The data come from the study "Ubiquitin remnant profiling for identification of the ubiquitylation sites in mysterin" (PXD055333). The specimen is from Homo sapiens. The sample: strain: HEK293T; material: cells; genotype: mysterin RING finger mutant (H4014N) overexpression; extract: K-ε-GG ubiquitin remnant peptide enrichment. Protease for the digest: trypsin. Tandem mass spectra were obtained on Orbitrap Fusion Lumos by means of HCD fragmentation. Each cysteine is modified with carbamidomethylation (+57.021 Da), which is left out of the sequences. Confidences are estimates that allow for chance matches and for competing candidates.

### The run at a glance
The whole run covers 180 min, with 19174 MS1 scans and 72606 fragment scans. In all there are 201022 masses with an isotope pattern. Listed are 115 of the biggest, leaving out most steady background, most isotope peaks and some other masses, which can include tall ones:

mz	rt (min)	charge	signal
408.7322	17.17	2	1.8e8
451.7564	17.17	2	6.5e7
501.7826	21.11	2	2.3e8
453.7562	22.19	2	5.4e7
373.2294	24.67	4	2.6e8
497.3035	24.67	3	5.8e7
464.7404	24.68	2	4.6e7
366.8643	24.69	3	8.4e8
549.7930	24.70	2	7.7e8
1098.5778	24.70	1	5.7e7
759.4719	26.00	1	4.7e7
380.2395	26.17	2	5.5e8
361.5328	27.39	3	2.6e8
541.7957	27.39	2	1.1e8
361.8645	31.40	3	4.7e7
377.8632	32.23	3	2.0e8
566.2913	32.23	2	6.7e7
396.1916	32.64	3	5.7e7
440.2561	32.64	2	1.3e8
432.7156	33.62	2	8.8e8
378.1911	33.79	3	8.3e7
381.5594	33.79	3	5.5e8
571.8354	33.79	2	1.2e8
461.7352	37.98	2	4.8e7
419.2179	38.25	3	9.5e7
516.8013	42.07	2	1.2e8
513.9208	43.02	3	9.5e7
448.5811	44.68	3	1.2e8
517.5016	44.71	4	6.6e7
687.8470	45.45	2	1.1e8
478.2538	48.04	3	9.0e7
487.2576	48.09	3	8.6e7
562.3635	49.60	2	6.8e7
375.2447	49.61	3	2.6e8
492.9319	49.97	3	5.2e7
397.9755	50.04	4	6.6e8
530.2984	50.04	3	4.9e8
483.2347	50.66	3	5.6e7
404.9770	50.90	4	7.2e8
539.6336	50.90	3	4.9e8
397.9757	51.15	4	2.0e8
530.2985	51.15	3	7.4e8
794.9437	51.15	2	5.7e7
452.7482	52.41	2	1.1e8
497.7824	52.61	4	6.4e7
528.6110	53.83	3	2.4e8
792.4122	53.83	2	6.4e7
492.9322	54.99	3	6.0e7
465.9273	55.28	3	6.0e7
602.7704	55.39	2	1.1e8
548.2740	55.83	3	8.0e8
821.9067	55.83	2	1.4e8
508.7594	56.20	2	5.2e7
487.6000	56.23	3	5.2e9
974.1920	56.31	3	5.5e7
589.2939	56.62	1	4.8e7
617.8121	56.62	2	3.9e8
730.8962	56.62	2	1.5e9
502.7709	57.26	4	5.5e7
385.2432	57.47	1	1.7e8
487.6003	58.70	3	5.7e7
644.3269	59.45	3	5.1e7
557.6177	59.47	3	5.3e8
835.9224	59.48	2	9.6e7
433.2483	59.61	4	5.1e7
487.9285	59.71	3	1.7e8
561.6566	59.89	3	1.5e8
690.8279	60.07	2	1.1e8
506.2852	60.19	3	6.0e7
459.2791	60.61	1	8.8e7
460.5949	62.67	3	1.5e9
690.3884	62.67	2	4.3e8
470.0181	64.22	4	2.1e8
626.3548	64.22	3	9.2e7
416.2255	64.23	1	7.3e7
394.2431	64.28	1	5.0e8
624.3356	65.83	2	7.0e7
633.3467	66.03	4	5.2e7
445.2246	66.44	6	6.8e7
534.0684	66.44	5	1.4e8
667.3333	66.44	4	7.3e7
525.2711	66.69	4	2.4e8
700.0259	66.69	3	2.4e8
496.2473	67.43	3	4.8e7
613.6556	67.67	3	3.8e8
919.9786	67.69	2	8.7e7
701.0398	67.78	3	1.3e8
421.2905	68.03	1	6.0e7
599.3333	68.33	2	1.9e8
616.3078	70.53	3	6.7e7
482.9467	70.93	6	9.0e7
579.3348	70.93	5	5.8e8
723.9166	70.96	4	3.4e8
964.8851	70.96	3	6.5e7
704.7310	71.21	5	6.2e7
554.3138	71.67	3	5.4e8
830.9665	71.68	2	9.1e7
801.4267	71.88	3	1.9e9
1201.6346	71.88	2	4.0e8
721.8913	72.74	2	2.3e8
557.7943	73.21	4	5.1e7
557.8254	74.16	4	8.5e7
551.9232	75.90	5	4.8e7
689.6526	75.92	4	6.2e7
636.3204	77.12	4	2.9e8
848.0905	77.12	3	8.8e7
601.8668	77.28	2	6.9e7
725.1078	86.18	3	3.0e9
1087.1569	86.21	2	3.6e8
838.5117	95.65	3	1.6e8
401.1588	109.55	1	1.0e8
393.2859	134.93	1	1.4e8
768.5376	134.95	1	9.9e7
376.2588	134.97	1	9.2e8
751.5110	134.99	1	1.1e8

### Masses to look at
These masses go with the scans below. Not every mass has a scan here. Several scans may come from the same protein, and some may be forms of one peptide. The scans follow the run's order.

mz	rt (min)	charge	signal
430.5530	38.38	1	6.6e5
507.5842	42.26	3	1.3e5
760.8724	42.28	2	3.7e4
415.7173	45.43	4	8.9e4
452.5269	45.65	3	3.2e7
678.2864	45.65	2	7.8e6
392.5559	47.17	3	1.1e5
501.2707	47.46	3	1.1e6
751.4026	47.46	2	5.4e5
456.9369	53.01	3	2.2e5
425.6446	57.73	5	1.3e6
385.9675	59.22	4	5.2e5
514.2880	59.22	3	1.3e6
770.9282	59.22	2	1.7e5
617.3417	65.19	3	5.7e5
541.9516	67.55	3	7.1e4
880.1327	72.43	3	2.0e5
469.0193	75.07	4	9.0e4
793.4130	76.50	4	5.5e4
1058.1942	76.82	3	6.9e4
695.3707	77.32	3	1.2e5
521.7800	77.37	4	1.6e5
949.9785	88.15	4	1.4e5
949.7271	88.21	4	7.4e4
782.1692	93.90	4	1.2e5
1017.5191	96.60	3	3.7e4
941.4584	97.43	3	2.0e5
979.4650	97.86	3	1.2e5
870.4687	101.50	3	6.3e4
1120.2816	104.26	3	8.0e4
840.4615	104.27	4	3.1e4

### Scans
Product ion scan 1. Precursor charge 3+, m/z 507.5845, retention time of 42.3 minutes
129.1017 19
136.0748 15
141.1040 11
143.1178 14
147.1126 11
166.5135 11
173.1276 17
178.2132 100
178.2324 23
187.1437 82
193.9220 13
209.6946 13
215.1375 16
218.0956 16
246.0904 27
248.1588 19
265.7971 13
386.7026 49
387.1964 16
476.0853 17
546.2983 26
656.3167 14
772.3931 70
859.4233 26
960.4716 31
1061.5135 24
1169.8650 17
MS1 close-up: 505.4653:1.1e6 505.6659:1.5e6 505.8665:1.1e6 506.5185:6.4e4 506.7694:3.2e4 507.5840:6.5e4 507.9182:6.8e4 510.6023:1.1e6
Best hit: TLNMTTSPEEK(gg)R (high)
From: GMP synthase [glutamine-hydrolyzing] (GMPS, P49915)
Ion assignments: 187.14 = a2, 215.14 = b2, 218.10 = int(NM-CO), 246.09 = int(NM), 386.70 = y5²⁺, 546.30 = y3, 772.39 = y5, 859.42 = y6, 960.47 = y7, 1061.51 = y8

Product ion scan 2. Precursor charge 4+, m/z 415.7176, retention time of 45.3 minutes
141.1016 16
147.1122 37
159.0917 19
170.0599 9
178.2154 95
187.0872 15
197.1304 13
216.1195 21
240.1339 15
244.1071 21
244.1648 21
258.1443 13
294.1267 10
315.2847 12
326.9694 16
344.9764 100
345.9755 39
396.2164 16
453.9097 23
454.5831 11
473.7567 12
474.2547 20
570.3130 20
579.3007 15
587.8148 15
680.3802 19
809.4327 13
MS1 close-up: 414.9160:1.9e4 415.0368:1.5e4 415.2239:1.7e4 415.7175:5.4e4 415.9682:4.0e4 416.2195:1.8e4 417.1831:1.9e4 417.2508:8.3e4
Best hit: GWK(gg)EVHELYKEK (fairly high)
From: RNA-binding protein RO60 (RO60, P10155)
Ion assignments: 147.11 = y1, 159.09 = immonium W, 244.11 = b2, 258.14 = y2-H2O, 396.22 = y6-H2O²⁺, 473.76 = y7²⁺, 579.30 = y9-NH3²⁺, 587.81 = y9²⁺, 809.43 = y6

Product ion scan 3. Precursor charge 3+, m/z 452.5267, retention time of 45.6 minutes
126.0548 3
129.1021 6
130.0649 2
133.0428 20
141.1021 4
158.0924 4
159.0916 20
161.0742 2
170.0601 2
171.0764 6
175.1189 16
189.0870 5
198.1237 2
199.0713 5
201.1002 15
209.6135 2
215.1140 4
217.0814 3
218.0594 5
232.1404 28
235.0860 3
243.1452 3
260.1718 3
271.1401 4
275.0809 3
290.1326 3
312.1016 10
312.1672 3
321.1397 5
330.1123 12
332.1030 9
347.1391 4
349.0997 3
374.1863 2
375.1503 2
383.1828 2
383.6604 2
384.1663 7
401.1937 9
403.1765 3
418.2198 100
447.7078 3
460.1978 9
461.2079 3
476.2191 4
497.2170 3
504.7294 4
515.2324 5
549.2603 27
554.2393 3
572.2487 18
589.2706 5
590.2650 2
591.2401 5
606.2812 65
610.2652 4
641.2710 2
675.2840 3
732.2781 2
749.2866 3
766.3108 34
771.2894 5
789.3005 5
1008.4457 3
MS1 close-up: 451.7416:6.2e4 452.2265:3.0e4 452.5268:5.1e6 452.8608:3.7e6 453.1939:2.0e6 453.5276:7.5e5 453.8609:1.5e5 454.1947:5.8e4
Best hit: ESMK(gg)CGMWGR (high)
From: RNA-binding protein RO60 (RO60, P10155)
Ion assignments: 133.04 = immonium C(cam), 158.09 = y1-NH3, 159.09 = immonium W, 175.12 = y1, 189.09 = a2, 199.07 = b2-H2O, 201.10 = y3-NH3²⁺, 209.61 = y3²⁺, 215.11 = y2-NH3, 217.08 = b2, 218.06 = int(CG), 232.14 = y2, 330.11 = b3-H2O, 349.10 = int(CGM), 374.19 = int(MK(gg)), 375.15 = y6-NH3²⁺, 383.66 = y6²⁺, 401.19 = y3-NH3, 403.18 = int(K(gg)C), 418.22 = y3, 460.20 = int(K(gg)CG), 504.73 = y7²⁺, 549.26 = y4, 572.25 = b4-H2O, 590.27 = b4, 591.24 = int(MK(gg)CG), 606.28 = y5, 732.28 = b5-H2O, 749.29 = y6-NH3, 766.31 = y6, 789.30 = b6-H2O, 1008.45 = y7

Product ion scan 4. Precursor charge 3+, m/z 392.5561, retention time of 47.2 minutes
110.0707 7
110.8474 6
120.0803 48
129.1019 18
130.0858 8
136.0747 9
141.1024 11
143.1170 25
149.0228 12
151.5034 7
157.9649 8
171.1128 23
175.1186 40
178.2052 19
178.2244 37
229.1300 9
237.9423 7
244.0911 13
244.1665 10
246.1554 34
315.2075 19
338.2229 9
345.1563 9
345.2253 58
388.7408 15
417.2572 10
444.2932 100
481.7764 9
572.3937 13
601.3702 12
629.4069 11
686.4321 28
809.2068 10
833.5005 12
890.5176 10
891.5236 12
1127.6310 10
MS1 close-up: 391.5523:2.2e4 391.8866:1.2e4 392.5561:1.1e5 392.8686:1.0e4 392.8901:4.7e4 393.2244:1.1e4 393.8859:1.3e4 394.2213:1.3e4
Best hit: VADGFK(gg)VVAR (high)
From: GMP synthase [glutamine-hydrolyzing] (GMPS, P49915)
Ion assignments: 120.08 = immonium F, 143.12 = a2, 171.11 = b2, 175.12 = y1, 229.13 = y2-NH3, 244.09 = int(ADG), 246.16 = y2, 345.23 = y3, 417.26 = y6²⁺, 444.29 = y4, 686.43 = y5, 833.50 = y6, 890.52 = y7, 891.52 = y7 13C

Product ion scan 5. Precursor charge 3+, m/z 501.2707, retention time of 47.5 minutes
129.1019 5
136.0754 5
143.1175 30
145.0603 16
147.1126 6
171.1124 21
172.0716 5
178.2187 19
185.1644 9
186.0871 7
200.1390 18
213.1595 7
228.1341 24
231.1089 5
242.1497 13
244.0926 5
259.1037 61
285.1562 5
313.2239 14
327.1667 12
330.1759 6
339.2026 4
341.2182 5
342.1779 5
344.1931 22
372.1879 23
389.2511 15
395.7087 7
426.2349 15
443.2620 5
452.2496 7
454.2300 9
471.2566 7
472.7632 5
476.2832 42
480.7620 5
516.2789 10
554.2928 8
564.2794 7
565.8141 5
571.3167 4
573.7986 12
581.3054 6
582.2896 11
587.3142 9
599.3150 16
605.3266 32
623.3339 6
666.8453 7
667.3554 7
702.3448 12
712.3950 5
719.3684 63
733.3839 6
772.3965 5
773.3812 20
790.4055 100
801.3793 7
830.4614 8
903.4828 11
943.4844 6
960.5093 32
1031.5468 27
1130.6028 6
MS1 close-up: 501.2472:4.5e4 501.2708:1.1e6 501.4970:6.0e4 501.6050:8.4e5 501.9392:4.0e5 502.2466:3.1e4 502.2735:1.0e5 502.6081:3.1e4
Best hit: SGNIVAGIANESK(gg)K (high)
From: GMP synthase [glutamine-hydrolyzing] (GMPS, P49915)
Ion assignments: 129.10 = y1-H2O, 143.12 = int(VA-CO), 145.06 = b2, 147.11 = y1, 171.11 = int(VA), 172.07 = int(GN), 185.16 = int(IV-CO), 186.09 = int(AN), 200.14 = int(NI-CO), 213.16 = int(IV), 228.13 = int(NI), 231.11 = a3, 242.15 = int(AGI), 244.09 = int(NE), 259.10 = b3, 285.16 = int(GNI), 330.18 = int(SK(gg)), 341.22 = int(IVAG), 344.19 = a4, 372.19 = b4, 389.25 = y2, 395.71 = y6²⁺, 443.26 = a5, 452.25 = y7²⁺, 454.23 = b5-NH3, 471.26 = b5, 476.28 = y3, 480.76 = y8²⁺, 516.28 = y9²⁺, 565.81 = y10²⁺, 571.32 = a7, 581.31 = b7-H2O, 582.29 = b7-NH3, 587.31 = y4-H2O, 599.32 = b7, 605.33 = y4, 702.34 = y5-NH3, 712.40 = b8, 719.37 = y5, 772.40 = y6-H2O, 773.38 = y6-NH3, 790.41 = y6, 903.48 = y7, 943.48 = y8-NH3, 960.51 = y8, 1031.55 = y9

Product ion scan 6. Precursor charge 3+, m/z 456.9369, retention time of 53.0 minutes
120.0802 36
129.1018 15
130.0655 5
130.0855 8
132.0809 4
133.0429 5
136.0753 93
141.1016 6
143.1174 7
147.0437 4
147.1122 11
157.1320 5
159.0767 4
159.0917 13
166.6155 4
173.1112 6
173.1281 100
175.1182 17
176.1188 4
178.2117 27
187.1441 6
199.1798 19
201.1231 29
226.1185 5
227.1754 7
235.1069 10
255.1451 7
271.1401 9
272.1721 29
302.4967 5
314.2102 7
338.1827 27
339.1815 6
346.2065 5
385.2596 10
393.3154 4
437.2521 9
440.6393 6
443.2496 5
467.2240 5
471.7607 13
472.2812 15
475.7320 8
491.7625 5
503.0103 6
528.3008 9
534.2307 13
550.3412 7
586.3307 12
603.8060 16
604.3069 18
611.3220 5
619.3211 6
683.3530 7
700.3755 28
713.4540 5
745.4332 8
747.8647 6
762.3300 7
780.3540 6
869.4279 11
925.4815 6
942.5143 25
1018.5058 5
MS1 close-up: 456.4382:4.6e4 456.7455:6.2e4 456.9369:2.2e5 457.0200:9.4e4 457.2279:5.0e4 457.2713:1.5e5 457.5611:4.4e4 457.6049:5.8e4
Best hit: SLLIK(gg)NNSLPR (high)
From: Integrator complex subunit 3 (INTS3, Q68E01)
Ion assignments: 173.13 = a2, 175.12 = y1, 201.12 = b2, 255.15 = y2-NH3, 272.17 = y2, 314.21 = b3, 385.26 = y3, 471.76 = y7²⁺, 472.28 = y4, 528.30 = y8²⁺, 586.33 = y5, 683.35 = y6-NH3, 700.38 = y6, 925.48 = y7-NH3, 942.51 = y7

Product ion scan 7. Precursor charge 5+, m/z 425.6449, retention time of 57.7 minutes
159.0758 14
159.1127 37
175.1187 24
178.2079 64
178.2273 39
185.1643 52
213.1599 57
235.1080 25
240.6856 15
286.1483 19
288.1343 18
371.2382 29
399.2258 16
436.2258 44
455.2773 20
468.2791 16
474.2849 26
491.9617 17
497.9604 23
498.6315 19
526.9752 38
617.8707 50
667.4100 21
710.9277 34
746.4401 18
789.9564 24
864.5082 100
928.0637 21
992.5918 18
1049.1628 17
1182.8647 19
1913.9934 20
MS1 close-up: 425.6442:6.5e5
Best hit: IVADFSASVK(gg)KPHTLLQR (fairly high); else IVADFSASVKK(gg)PHTLLQR (very low)
From: GMP synthase [glutamine-hydrolyzing] (GMPS, P49915)
Ion assignments, assuming the first: 159.08 = int(SA), 175.12 = y1, 185.16 = a2, 213.16 = b2, 235.11 = int(FS), 286.15 = y2-NH3, 371.24 = int(K(gg)K), 399.23 = b4, 474.28 = y11³⁺, 497.96 = y12³⁺, 526.98 = y13³⁺, 617.87 = y9²⁺, 667.41 = y10²⁺, 710.93 = y11²⁺, 746.44 = y12²⁺, 789.96 = y13²⁺, 864.51 = y7, 992.59 = y8

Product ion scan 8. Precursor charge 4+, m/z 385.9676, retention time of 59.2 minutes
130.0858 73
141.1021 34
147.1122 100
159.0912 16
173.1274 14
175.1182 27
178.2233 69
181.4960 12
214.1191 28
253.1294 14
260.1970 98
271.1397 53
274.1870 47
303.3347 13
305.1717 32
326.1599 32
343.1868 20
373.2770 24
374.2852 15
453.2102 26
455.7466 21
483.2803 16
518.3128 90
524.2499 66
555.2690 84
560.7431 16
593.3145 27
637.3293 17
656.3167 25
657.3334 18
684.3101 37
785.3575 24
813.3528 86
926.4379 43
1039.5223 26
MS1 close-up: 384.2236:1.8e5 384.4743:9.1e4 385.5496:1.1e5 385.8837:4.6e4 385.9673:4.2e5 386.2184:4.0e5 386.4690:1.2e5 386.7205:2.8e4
Best hit: LK(gg)WRPDEEILK (high)
From: RNA-binding protein RO60 (RO60, P10155)
Ion assignments: 130.09 = y1-NH3, 147.11 = y1, 159.09 = immonium W, 260.20 = y2, 373.28 = y3, 455.75 = b6²⁺, 555.27 = int(WRPD), 593.31 = y9²⁺, 1039.52 = b7

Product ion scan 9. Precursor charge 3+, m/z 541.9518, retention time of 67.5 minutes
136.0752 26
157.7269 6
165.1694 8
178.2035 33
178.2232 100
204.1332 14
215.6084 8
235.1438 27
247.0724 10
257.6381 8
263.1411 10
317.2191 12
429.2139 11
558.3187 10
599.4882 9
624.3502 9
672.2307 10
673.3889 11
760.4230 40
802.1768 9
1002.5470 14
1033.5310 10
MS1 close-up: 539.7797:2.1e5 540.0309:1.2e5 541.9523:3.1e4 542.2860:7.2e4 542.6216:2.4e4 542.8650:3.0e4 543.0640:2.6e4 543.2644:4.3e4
Best hit: VYDMLK(gg)SENLLGK (high)
From: Serine-protein kinase ATM (ATM, Q13315)
Ion assignments: 136.08 = immonium Y, 204.13 = y2, 235.14 = a2, 263.14 = b2, 317.22 = y3, 558.32 = y9²⁺, 673.39 = y6, 760.42 = y7, 1002.55 = y8

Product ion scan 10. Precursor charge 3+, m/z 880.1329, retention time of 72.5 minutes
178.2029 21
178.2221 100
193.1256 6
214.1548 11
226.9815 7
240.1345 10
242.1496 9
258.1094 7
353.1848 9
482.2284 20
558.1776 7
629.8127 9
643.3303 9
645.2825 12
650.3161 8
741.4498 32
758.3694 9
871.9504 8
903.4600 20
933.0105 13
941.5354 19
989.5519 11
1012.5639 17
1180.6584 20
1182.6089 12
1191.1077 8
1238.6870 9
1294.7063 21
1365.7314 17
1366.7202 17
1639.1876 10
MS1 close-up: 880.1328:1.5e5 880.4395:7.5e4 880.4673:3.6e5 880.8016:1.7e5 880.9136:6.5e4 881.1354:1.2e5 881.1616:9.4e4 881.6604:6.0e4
Best hit: QLQEYLAQGK(gg)AGGPAAAEPLLAAEK (fairly high)
From: Vesicle transport protein SFT2C (SFT2D3, Q587I9)
Ion assignments: 214.15 = a2, 240.13 = int(PAA), 242.15 = b2, 353.18 = b3-NH3, 482.23 = b4-NH3, 645.28 = b5-NH3, 741.45 = y7, 758.37 = b6-NH3, 941.54 = y9, 1012.56 = y10, 1180.66 = y12, 1294.71 = y14, 1365.73 = y15

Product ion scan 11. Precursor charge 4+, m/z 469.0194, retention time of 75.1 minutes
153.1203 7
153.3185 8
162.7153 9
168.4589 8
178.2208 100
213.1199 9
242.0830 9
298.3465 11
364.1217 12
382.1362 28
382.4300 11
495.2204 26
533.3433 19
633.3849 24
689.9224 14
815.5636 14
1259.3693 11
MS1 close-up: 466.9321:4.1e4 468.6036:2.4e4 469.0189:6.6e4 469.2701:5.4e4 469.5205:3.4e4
Best hit: HDELLAEHIK(gg)SLLIK (medium); else HDELLAEHIKSLLIK(gg) (very low)
From: Integrator complex subunit 3 (INTS3, Q68E01)
Ion assignments, assuming the first: 364.12 = b3-H2O, 382.14 = b3, 495.22 = b4, 533.34 = y8²⁺, 633.38 = y10²⁺, 689.92 = y11²⁺

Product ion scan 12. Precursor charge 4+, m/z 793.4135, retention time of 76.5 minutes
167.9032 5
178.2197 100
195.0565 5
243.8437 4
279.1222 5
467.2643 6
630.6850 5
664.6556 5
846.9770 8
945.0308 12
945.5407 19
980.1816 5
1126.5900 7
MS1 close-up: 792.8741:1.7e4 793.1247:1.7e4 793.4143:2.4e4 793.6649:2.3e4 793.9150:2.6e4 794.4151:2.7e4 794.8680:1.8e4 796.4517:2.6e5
Best hit: ESGYAGK(gg)ISQM(ox)PVILTPLHFDRDPLQK (low)
From: GMP synthase [glutamine-hydrolyzing] (GMPS, P49915), if the peptide is right
Ion assignments: 846.98 = y14²⁺, 945.03 = y16²⁺, 945.54 = y16²⁺ 13C

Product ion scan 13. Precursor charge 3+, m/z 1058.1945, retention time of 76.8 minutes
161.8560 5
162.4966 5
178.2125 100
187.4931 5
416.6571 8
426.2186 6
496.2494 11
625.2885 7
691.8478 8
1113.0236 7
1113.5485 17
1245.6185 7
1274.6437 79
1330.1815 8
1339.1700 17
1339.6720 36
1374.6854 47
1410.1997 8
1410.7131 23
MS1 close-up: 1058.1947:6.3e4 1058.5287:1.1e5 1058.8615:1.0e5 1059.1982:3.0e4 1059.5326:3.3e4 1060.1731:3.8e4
Best hit: AGGPAAAEPLLAAEK(gg)AEEPGDRPAEEWLGR (low)
From: Vesicle transport protein SFT2C (SFT2D3, Q587I9), if the peptide is right
Ion assignments: 496.25 = b7, 625.29 = b8, 691.85 = y12²⁺, 1113.02 = y19²⁺, 1274.64 = y22²⁺, 1330.18 = y23-H2O²⁺, 1339.17 = y23²⁺, 1339.67 = y23²⁺ 13C, 1374.69 = y24²⁺, 1410.20 = y25²⁺, 1410.71 = y25²⁺ 13C

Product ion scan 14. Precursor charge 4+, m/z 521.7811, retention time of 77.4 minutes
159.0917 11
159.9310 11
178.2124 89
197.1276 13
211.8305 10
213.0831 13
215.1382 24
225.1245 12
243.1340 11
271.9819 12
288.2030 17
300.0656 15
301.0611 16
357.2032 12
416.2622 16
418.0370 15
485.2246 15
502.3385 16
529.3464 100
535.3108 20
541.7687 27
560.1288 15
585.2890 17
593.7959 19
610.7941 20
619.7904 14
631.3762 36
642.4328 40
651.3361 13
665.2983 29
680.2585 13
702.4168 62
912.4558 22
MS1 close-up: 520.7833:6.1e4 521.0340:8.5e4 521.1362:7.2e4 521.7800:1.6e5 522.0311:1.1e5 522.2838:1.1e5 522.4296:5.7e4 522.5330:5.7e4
Best hit: YK(gg)EHPEALSCLLLQLR (high)
From: Integrator complex subunit 3 (INTS3, Q68E01)
Ion assignments: 288.20 = y2, 416.26 = y3, 485.22 = b7²⁺, 529.35 = y4, 541.77 = b8²⁺, 585.29 = b9²⁺, 642.43 = y5, 665.30 = b10²⁺

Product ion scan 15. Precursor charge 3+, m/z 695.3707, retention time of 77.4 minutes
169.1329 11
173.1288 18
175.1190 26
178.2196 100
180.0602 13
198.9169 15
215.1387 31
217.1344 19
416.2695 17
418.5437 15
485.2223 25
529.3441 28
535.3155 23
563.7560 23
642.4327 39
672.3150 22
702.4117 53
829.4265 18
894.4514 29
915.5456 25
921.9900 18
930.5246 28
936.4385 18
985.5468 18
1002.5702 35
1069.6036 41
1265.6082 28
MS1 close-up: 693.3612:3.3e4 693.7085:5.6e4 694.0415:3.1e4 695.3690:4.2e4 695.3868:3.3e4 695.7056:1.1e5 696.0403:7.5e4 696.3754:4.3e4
Same neutral mass as scan 14, at another charge and at about the same time. Shared peaks include that scan's b7²⁺, y3, y4 and y5.
Best hit: YK(gg)EHPEALSCLLLQLR (high)
From: Integrator complex subunit 3 (INTS3, Q68E01)
Ion assignments: 175.12 = y1, 416.27 = y3, 485.22 = b7²⁺, 529.34 = y4, 642.43 = y5, 672.32 = b4, 915.55 = y7, 985.55 = y8-NH3, 1002.57 = y8

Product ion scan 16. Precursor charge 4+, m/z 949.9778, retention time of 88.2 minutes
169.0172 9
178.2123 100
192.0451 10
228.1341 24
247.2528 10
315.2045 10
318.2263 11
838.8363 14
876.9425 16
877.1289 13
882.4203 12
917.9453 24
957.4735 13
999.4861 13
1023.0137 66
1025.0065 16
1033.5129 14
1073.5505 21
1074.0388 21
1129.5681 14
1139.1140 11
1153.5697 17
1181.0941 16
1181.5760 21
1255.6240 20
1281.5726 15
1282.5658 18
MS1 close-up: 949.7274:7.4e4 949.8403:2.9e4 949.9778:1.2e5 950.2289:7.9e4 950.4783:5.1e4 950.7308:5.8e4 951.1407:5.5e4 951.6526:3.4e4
Best hit: LNLTNTK(gg)QNFFSQTPILQALQHVQASCDEAHK picked at isotope +1 (low)
From: Integrator complex subunit 3 (INTS3, Q68E01), if the peptide is right
Ion assignments: 228.13 = b2, 917.95 = y16²⁺, 1023.01 = y18²⁺, 1073.55 = y19²⁺, 1181.09 = y21²⁺, 1281.57 = y11, 1282.57 = y11 13C

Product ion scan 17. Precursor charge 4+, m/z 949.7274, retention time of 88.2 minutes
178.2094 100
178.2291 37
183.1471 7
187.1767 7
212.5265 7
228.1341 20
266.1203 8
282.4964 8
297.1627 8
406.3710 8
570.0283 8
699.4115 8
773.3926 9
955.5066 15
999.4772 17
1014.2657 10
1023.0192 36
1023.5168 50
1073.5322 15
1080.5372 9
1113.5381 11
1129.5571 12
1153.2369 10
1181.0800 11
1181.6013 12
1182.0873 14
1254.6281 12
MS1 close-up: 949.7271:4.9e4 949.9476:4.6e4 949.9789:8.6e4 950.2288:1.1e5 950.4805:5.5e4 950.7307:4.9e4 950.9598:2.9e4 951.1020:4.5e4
Best hit: LNLTNTK(gg)QNFFSQTPILQALQHVQASCDEAHK (low)
From: Integrator complex subunit 3 (INTS3, Q68E01), if the peptide is right
Ion assignments: 228.13 = b2, 1023.02 = y18²⁺, 1023.52 = y18²⁺ 13C, 1073.53 = y19²⁺, 1181.08 = y21²⁺, 1254.63 = y22²⁺

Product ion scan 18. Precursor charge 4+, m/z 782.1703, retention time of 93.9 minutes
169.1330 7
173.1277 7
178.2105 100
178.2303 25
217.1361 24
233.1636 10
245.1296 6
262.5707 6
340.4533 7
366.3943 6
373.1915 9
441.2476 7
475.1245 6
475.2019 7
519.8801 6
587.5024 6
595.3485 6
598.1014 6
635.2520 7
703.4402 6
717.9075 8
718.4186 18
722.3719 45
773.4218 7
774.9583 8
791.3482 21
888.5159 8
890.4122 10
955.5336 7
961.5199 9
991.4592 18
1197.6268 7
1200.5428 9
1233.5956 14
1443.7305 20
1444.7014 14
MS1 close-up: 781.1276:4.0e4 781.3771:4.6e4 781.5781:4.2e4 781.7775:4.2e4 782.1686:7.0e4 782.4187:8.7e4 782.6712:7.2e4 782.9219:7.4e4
Best hit: LMQITSLHSLNAFLLPIK(gg)TVGVQGDCR (fairly high)
From: GMP synthase [glutamine-hydrolyzing] (GMPS, P49915)
Ion assignments: 217.14 = a2, 245.13 = b2, 373.19 = b3, 635.25 = y5, 722.37 = y12²⁺, 791.35 = y7, 890.41 = y8, 991.46 = y9, 1233.60 = y10, 1443.73 = y12

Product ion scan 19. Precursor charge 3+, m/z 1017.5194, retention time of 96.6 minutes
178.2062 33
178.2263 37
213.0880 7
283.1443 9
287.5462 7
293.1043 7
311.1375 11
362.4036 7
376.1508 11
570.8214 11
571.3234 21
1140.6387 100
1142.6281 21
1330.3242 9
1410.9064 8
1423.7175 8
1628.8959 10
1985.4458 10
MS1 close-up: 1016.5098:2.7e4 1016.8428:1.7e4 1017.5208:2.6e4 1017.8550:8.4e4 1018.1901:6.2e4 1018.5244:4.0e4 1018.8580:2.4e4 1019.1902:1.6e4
Best hit: YFLDNLDK(gg)LGEPDYIPSQQDILLAR (low)
From: Guanine nucleotide-binding protein subunit alpha-13 (GNA13, Q14344), if the peptide is right
Ion assignments: 213.09 = int(PD), 283.14 = a2, 311.14 = b2, 376.15 = int(PDY), 570.82 = y10²⁺, 1140.64 = y10, 1628.90 = y14

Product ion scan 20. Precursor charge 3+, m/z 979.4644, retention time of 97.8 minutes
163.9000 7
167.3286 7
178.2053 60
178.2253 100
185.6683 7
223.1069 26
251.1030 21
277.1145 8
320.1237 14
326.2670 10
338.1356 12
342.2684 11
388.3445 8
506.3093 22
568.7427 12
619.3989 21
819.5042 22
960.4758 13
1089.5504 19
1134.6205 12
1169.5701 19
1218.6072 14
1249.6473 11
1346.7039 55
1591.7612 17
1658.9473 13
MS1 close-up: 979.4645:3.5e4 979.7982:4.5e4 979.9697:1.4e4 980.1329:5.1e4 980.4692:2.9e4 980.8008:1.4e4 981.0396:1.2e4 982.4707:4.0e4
Best hit: SYSYVCGISSK(gg)DEPDWESLIFLAR (fairly high)
From: GMP synthase [glutamine-hydrolyzing] (GMPS, P49915)
Ion assignments: 223.11 = a2, 251.10 = b2, 320.12 = b3-H2O, 338.14 = b3, 506.31 = y4, 619.40 = y5, 819.50 = y7, 960.48 = y15²⁺, 1134.62 = y9, 1218.61 = y20²⁺, 1249.65 = y10, 1346.70 = y11

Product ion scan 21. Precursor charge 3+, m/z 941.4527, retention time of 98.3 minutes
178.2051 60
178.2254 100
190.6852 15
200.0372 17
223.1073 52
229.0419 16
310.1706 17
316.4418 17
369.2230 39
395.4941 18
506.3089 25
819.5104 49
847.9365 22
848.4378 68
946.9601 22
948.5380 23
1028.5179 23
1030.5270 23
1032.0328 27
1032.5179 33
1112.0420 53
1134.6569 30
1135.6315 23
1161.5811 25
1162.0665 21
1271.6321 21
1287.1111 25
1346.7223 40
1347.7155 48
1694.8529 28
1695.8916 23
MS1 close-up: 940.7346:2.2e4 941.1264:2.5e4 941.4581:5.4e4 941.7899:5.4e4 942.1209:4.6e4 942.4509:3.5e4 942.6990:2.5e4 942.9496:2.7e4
Against scan 20, the neutral mass is about 114.04 Da lighter. Shared peaks include that scan's y4, y7 and y11. Shifted by that mass, divided by the ion's charge: scan 20's y20²⁺ to 1161.58.
Best hit: SYSYVCGISSKDEPDWESLIFLAR (fairly high)
From: GMP synthase [glutamine-hydrolyzing] (GMPS, P49915)
Ion assignments: 223.11 = a2, 506.31 = y4, 819.51 = y7, 946.96 = y16²⁺, 948.54 = y8, 1032.03 = y18²⁺, 1112.04 = y19²⁺, 1161.58 = y20²⁺, 1346.72 = y11, 1347.72 = y11 13C

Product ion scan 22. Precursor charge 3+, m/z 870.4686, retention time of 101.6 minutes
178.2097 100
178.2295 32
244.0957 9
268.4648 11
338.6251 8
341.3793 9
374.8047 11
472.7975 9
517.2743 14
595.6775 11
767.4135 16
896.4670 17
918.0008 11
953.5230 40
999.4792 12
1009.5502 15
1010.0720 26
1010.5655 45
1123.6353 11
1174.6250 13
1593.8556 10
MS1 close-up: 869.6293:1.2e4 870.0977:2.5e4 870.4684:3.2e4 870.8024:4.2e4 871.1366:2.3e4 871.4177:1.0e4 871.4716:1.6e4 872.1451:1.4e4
Best hit: SSSSK(gg)LAQLTLEQILEHLDNLR (fairly high)
From: Integrator complex subunit 3 (INTS3, Q68E01)
Ion assignments: 244.10 = b3-H2O, 517.27 = y4, 767.41 = y6, 896.47 = y7, 918.00 = y15²⁺, 953.52 = y16²⁺, 1009.55 = y8, 1010.07 = y17²⁺, 1010.57 = y17²⁺ 13C, 1593.86 = y13

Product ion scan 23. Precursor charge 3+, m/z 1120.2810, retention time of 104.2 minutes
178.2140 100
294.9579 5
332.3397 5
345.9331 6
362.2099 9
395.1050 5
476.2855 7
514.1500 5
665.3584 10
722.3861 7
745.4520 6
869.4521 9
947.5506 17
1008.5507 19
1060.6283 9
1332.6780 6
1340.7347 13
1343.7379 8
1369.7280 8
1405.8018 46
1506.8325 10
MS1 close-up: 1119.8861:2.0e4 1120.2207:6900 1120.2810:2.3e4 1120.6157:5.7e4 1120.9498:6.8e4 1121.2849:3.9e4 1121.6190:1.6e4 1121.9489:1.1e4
Best hit: VVYIFGPPVK(gg)EPPTDVTPTFLTTGVLSTLR (fairly high)
From: GMP synthase [glutamine-hydrolyzing] (GMPS, P49915)
Ion assignments: 362.21 = b3, 476.29 = y4, 665.36 = int(PPVK(gg)E), 745.45 = y7, 947.55 = y9, 1008.55 = y19²⁺, 1060.63 = y10, 1340.73 = y24²⁺, 1343.74 = b11, 1405.80 = y13, 1506.83 = y14

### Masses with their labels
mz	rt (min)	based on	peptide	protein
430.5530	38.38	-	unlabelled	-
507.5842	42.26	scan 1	TLNMTTSPEEK(gg)R	GMPS
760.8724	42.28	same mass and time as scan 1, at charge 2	TLNMTTSPEEK(gg)R	GMPS
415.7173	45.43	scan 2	GWK(gg)EVHELYKEK	RO60
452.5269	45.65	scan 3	ESMK(gg)CGMWGR	RO60
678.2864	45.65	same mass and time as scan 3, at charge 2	ESMK(gg)CGMWGR	RO60
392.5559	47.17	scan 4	VADGFK(gg)VVAR	GMPS
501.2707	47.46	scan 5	SGNIVAGIANESK(gg)K	GMPS
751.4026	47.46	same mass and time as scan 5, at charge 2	SGNIVAGIANESK(gg)K	GMPS
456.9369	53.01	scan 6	SLLIK(gg)NNSLPR	INTS3
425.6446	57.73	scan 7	IVADFSASVK(gg)KPHTLLQR (site uncertain)	GMPS
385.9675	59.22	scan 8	LK(gg)WRPDEEILK	RO60
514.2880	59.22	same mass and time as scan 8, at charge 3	LK(gg)WRPDEEILK	RO60
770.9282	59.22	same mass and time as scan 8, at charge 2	LK(gg)WRPDEEILK	RO60
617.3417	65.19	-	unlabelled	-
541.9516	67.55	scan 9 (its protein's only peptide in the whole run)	VYDMLK(gg)SENLLGK	ATM (rests on one peptide)
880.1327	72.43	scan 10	QLQEYLAQGK(gg)AGGPAAAEPLLAAEK	SFT2D3
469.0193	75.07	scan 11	HDELLAEHIK(gg)SLLIK (site uncertain)	INTS3
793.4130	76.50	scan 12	ESGYAGK(gg)ISQM(ox)PVILTPLHFDRDPLQK (uncertain)	GMPS, if the peptide is right
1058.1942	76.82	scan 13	AGGPAAAEPLLAAEK(gg)AEEPGDRPAEEWLGR (uncertain)	SFT2D3, if the peptide is right
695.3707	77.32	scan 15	YK(gg)EHPEALSCLLLQLR	INTS3
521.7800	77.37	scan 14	YK(gg)EHPEALSCLLLQLR	INTS3
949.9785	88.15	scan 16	LNLTNTK(gg)QNFFSQTPILQALQHVQASCDEAHK picked at isotope +1 (uncertain)	INTS3, if the peptide is right
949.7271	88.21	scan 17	LNLTNTK(gg)QNFFSQTPILQALQHVQASCDEAHK (uncertain)	INTS3, if the peptide is right
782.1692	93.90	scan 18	LMQITSLHSLNAFLLPIK(gg)TVGVQGDCR	GMPS
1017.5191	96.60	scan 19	YFLDNLDK(gg)LGEPDYIPSQQDILLAR (uncertain)	GNA13, if the peptide is right
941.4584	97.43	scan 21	SYSYVCGISSKDEPDWESLIFLAR	GMPS
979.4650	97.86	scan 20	SYSYVCGISSK(gg)DEPDWESLIFLAR	GMPS
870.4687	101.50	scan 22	SSSSK(gg)LAQLTLEQILEHLDNLR	INTS3
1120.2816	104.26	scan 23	VVYIFGPPVK(gg)EPPTDVTPTFLTTGVLSTLR	GMPS
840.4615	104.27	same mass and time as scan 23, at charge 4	VVYIFGPPVK(gg)EPPTDVTPTFLTTGVLSTLR	GMPS

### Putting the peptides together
- Scans 1, 4, 5, 7, 18, 20, 21 and 23: 7 peptides of GMP synthase [glutamine-hydrolyzing] (GMPS, P49915). These scans cover residues 160-183, 326-337, 468-485, 498-548 and 560-589 of its 693 residues. Scan 12 may belong here too.
- Scans 2, 3 and 8: 3 peptides of RNA-binding protein RO60 (RO60, P10155). These scans cover residues 137-146, 205-216 and 341-351 of its 538 residues.
- Scans 6, 11, 14, 15 and 22: 4 peptides of Integrator complex subunit 3 (INTS3, Q68E01). These scans cover residues 834-849, 884-904 and 911-932 of its 1043 residues. Scans 16 and 17 may belong here too.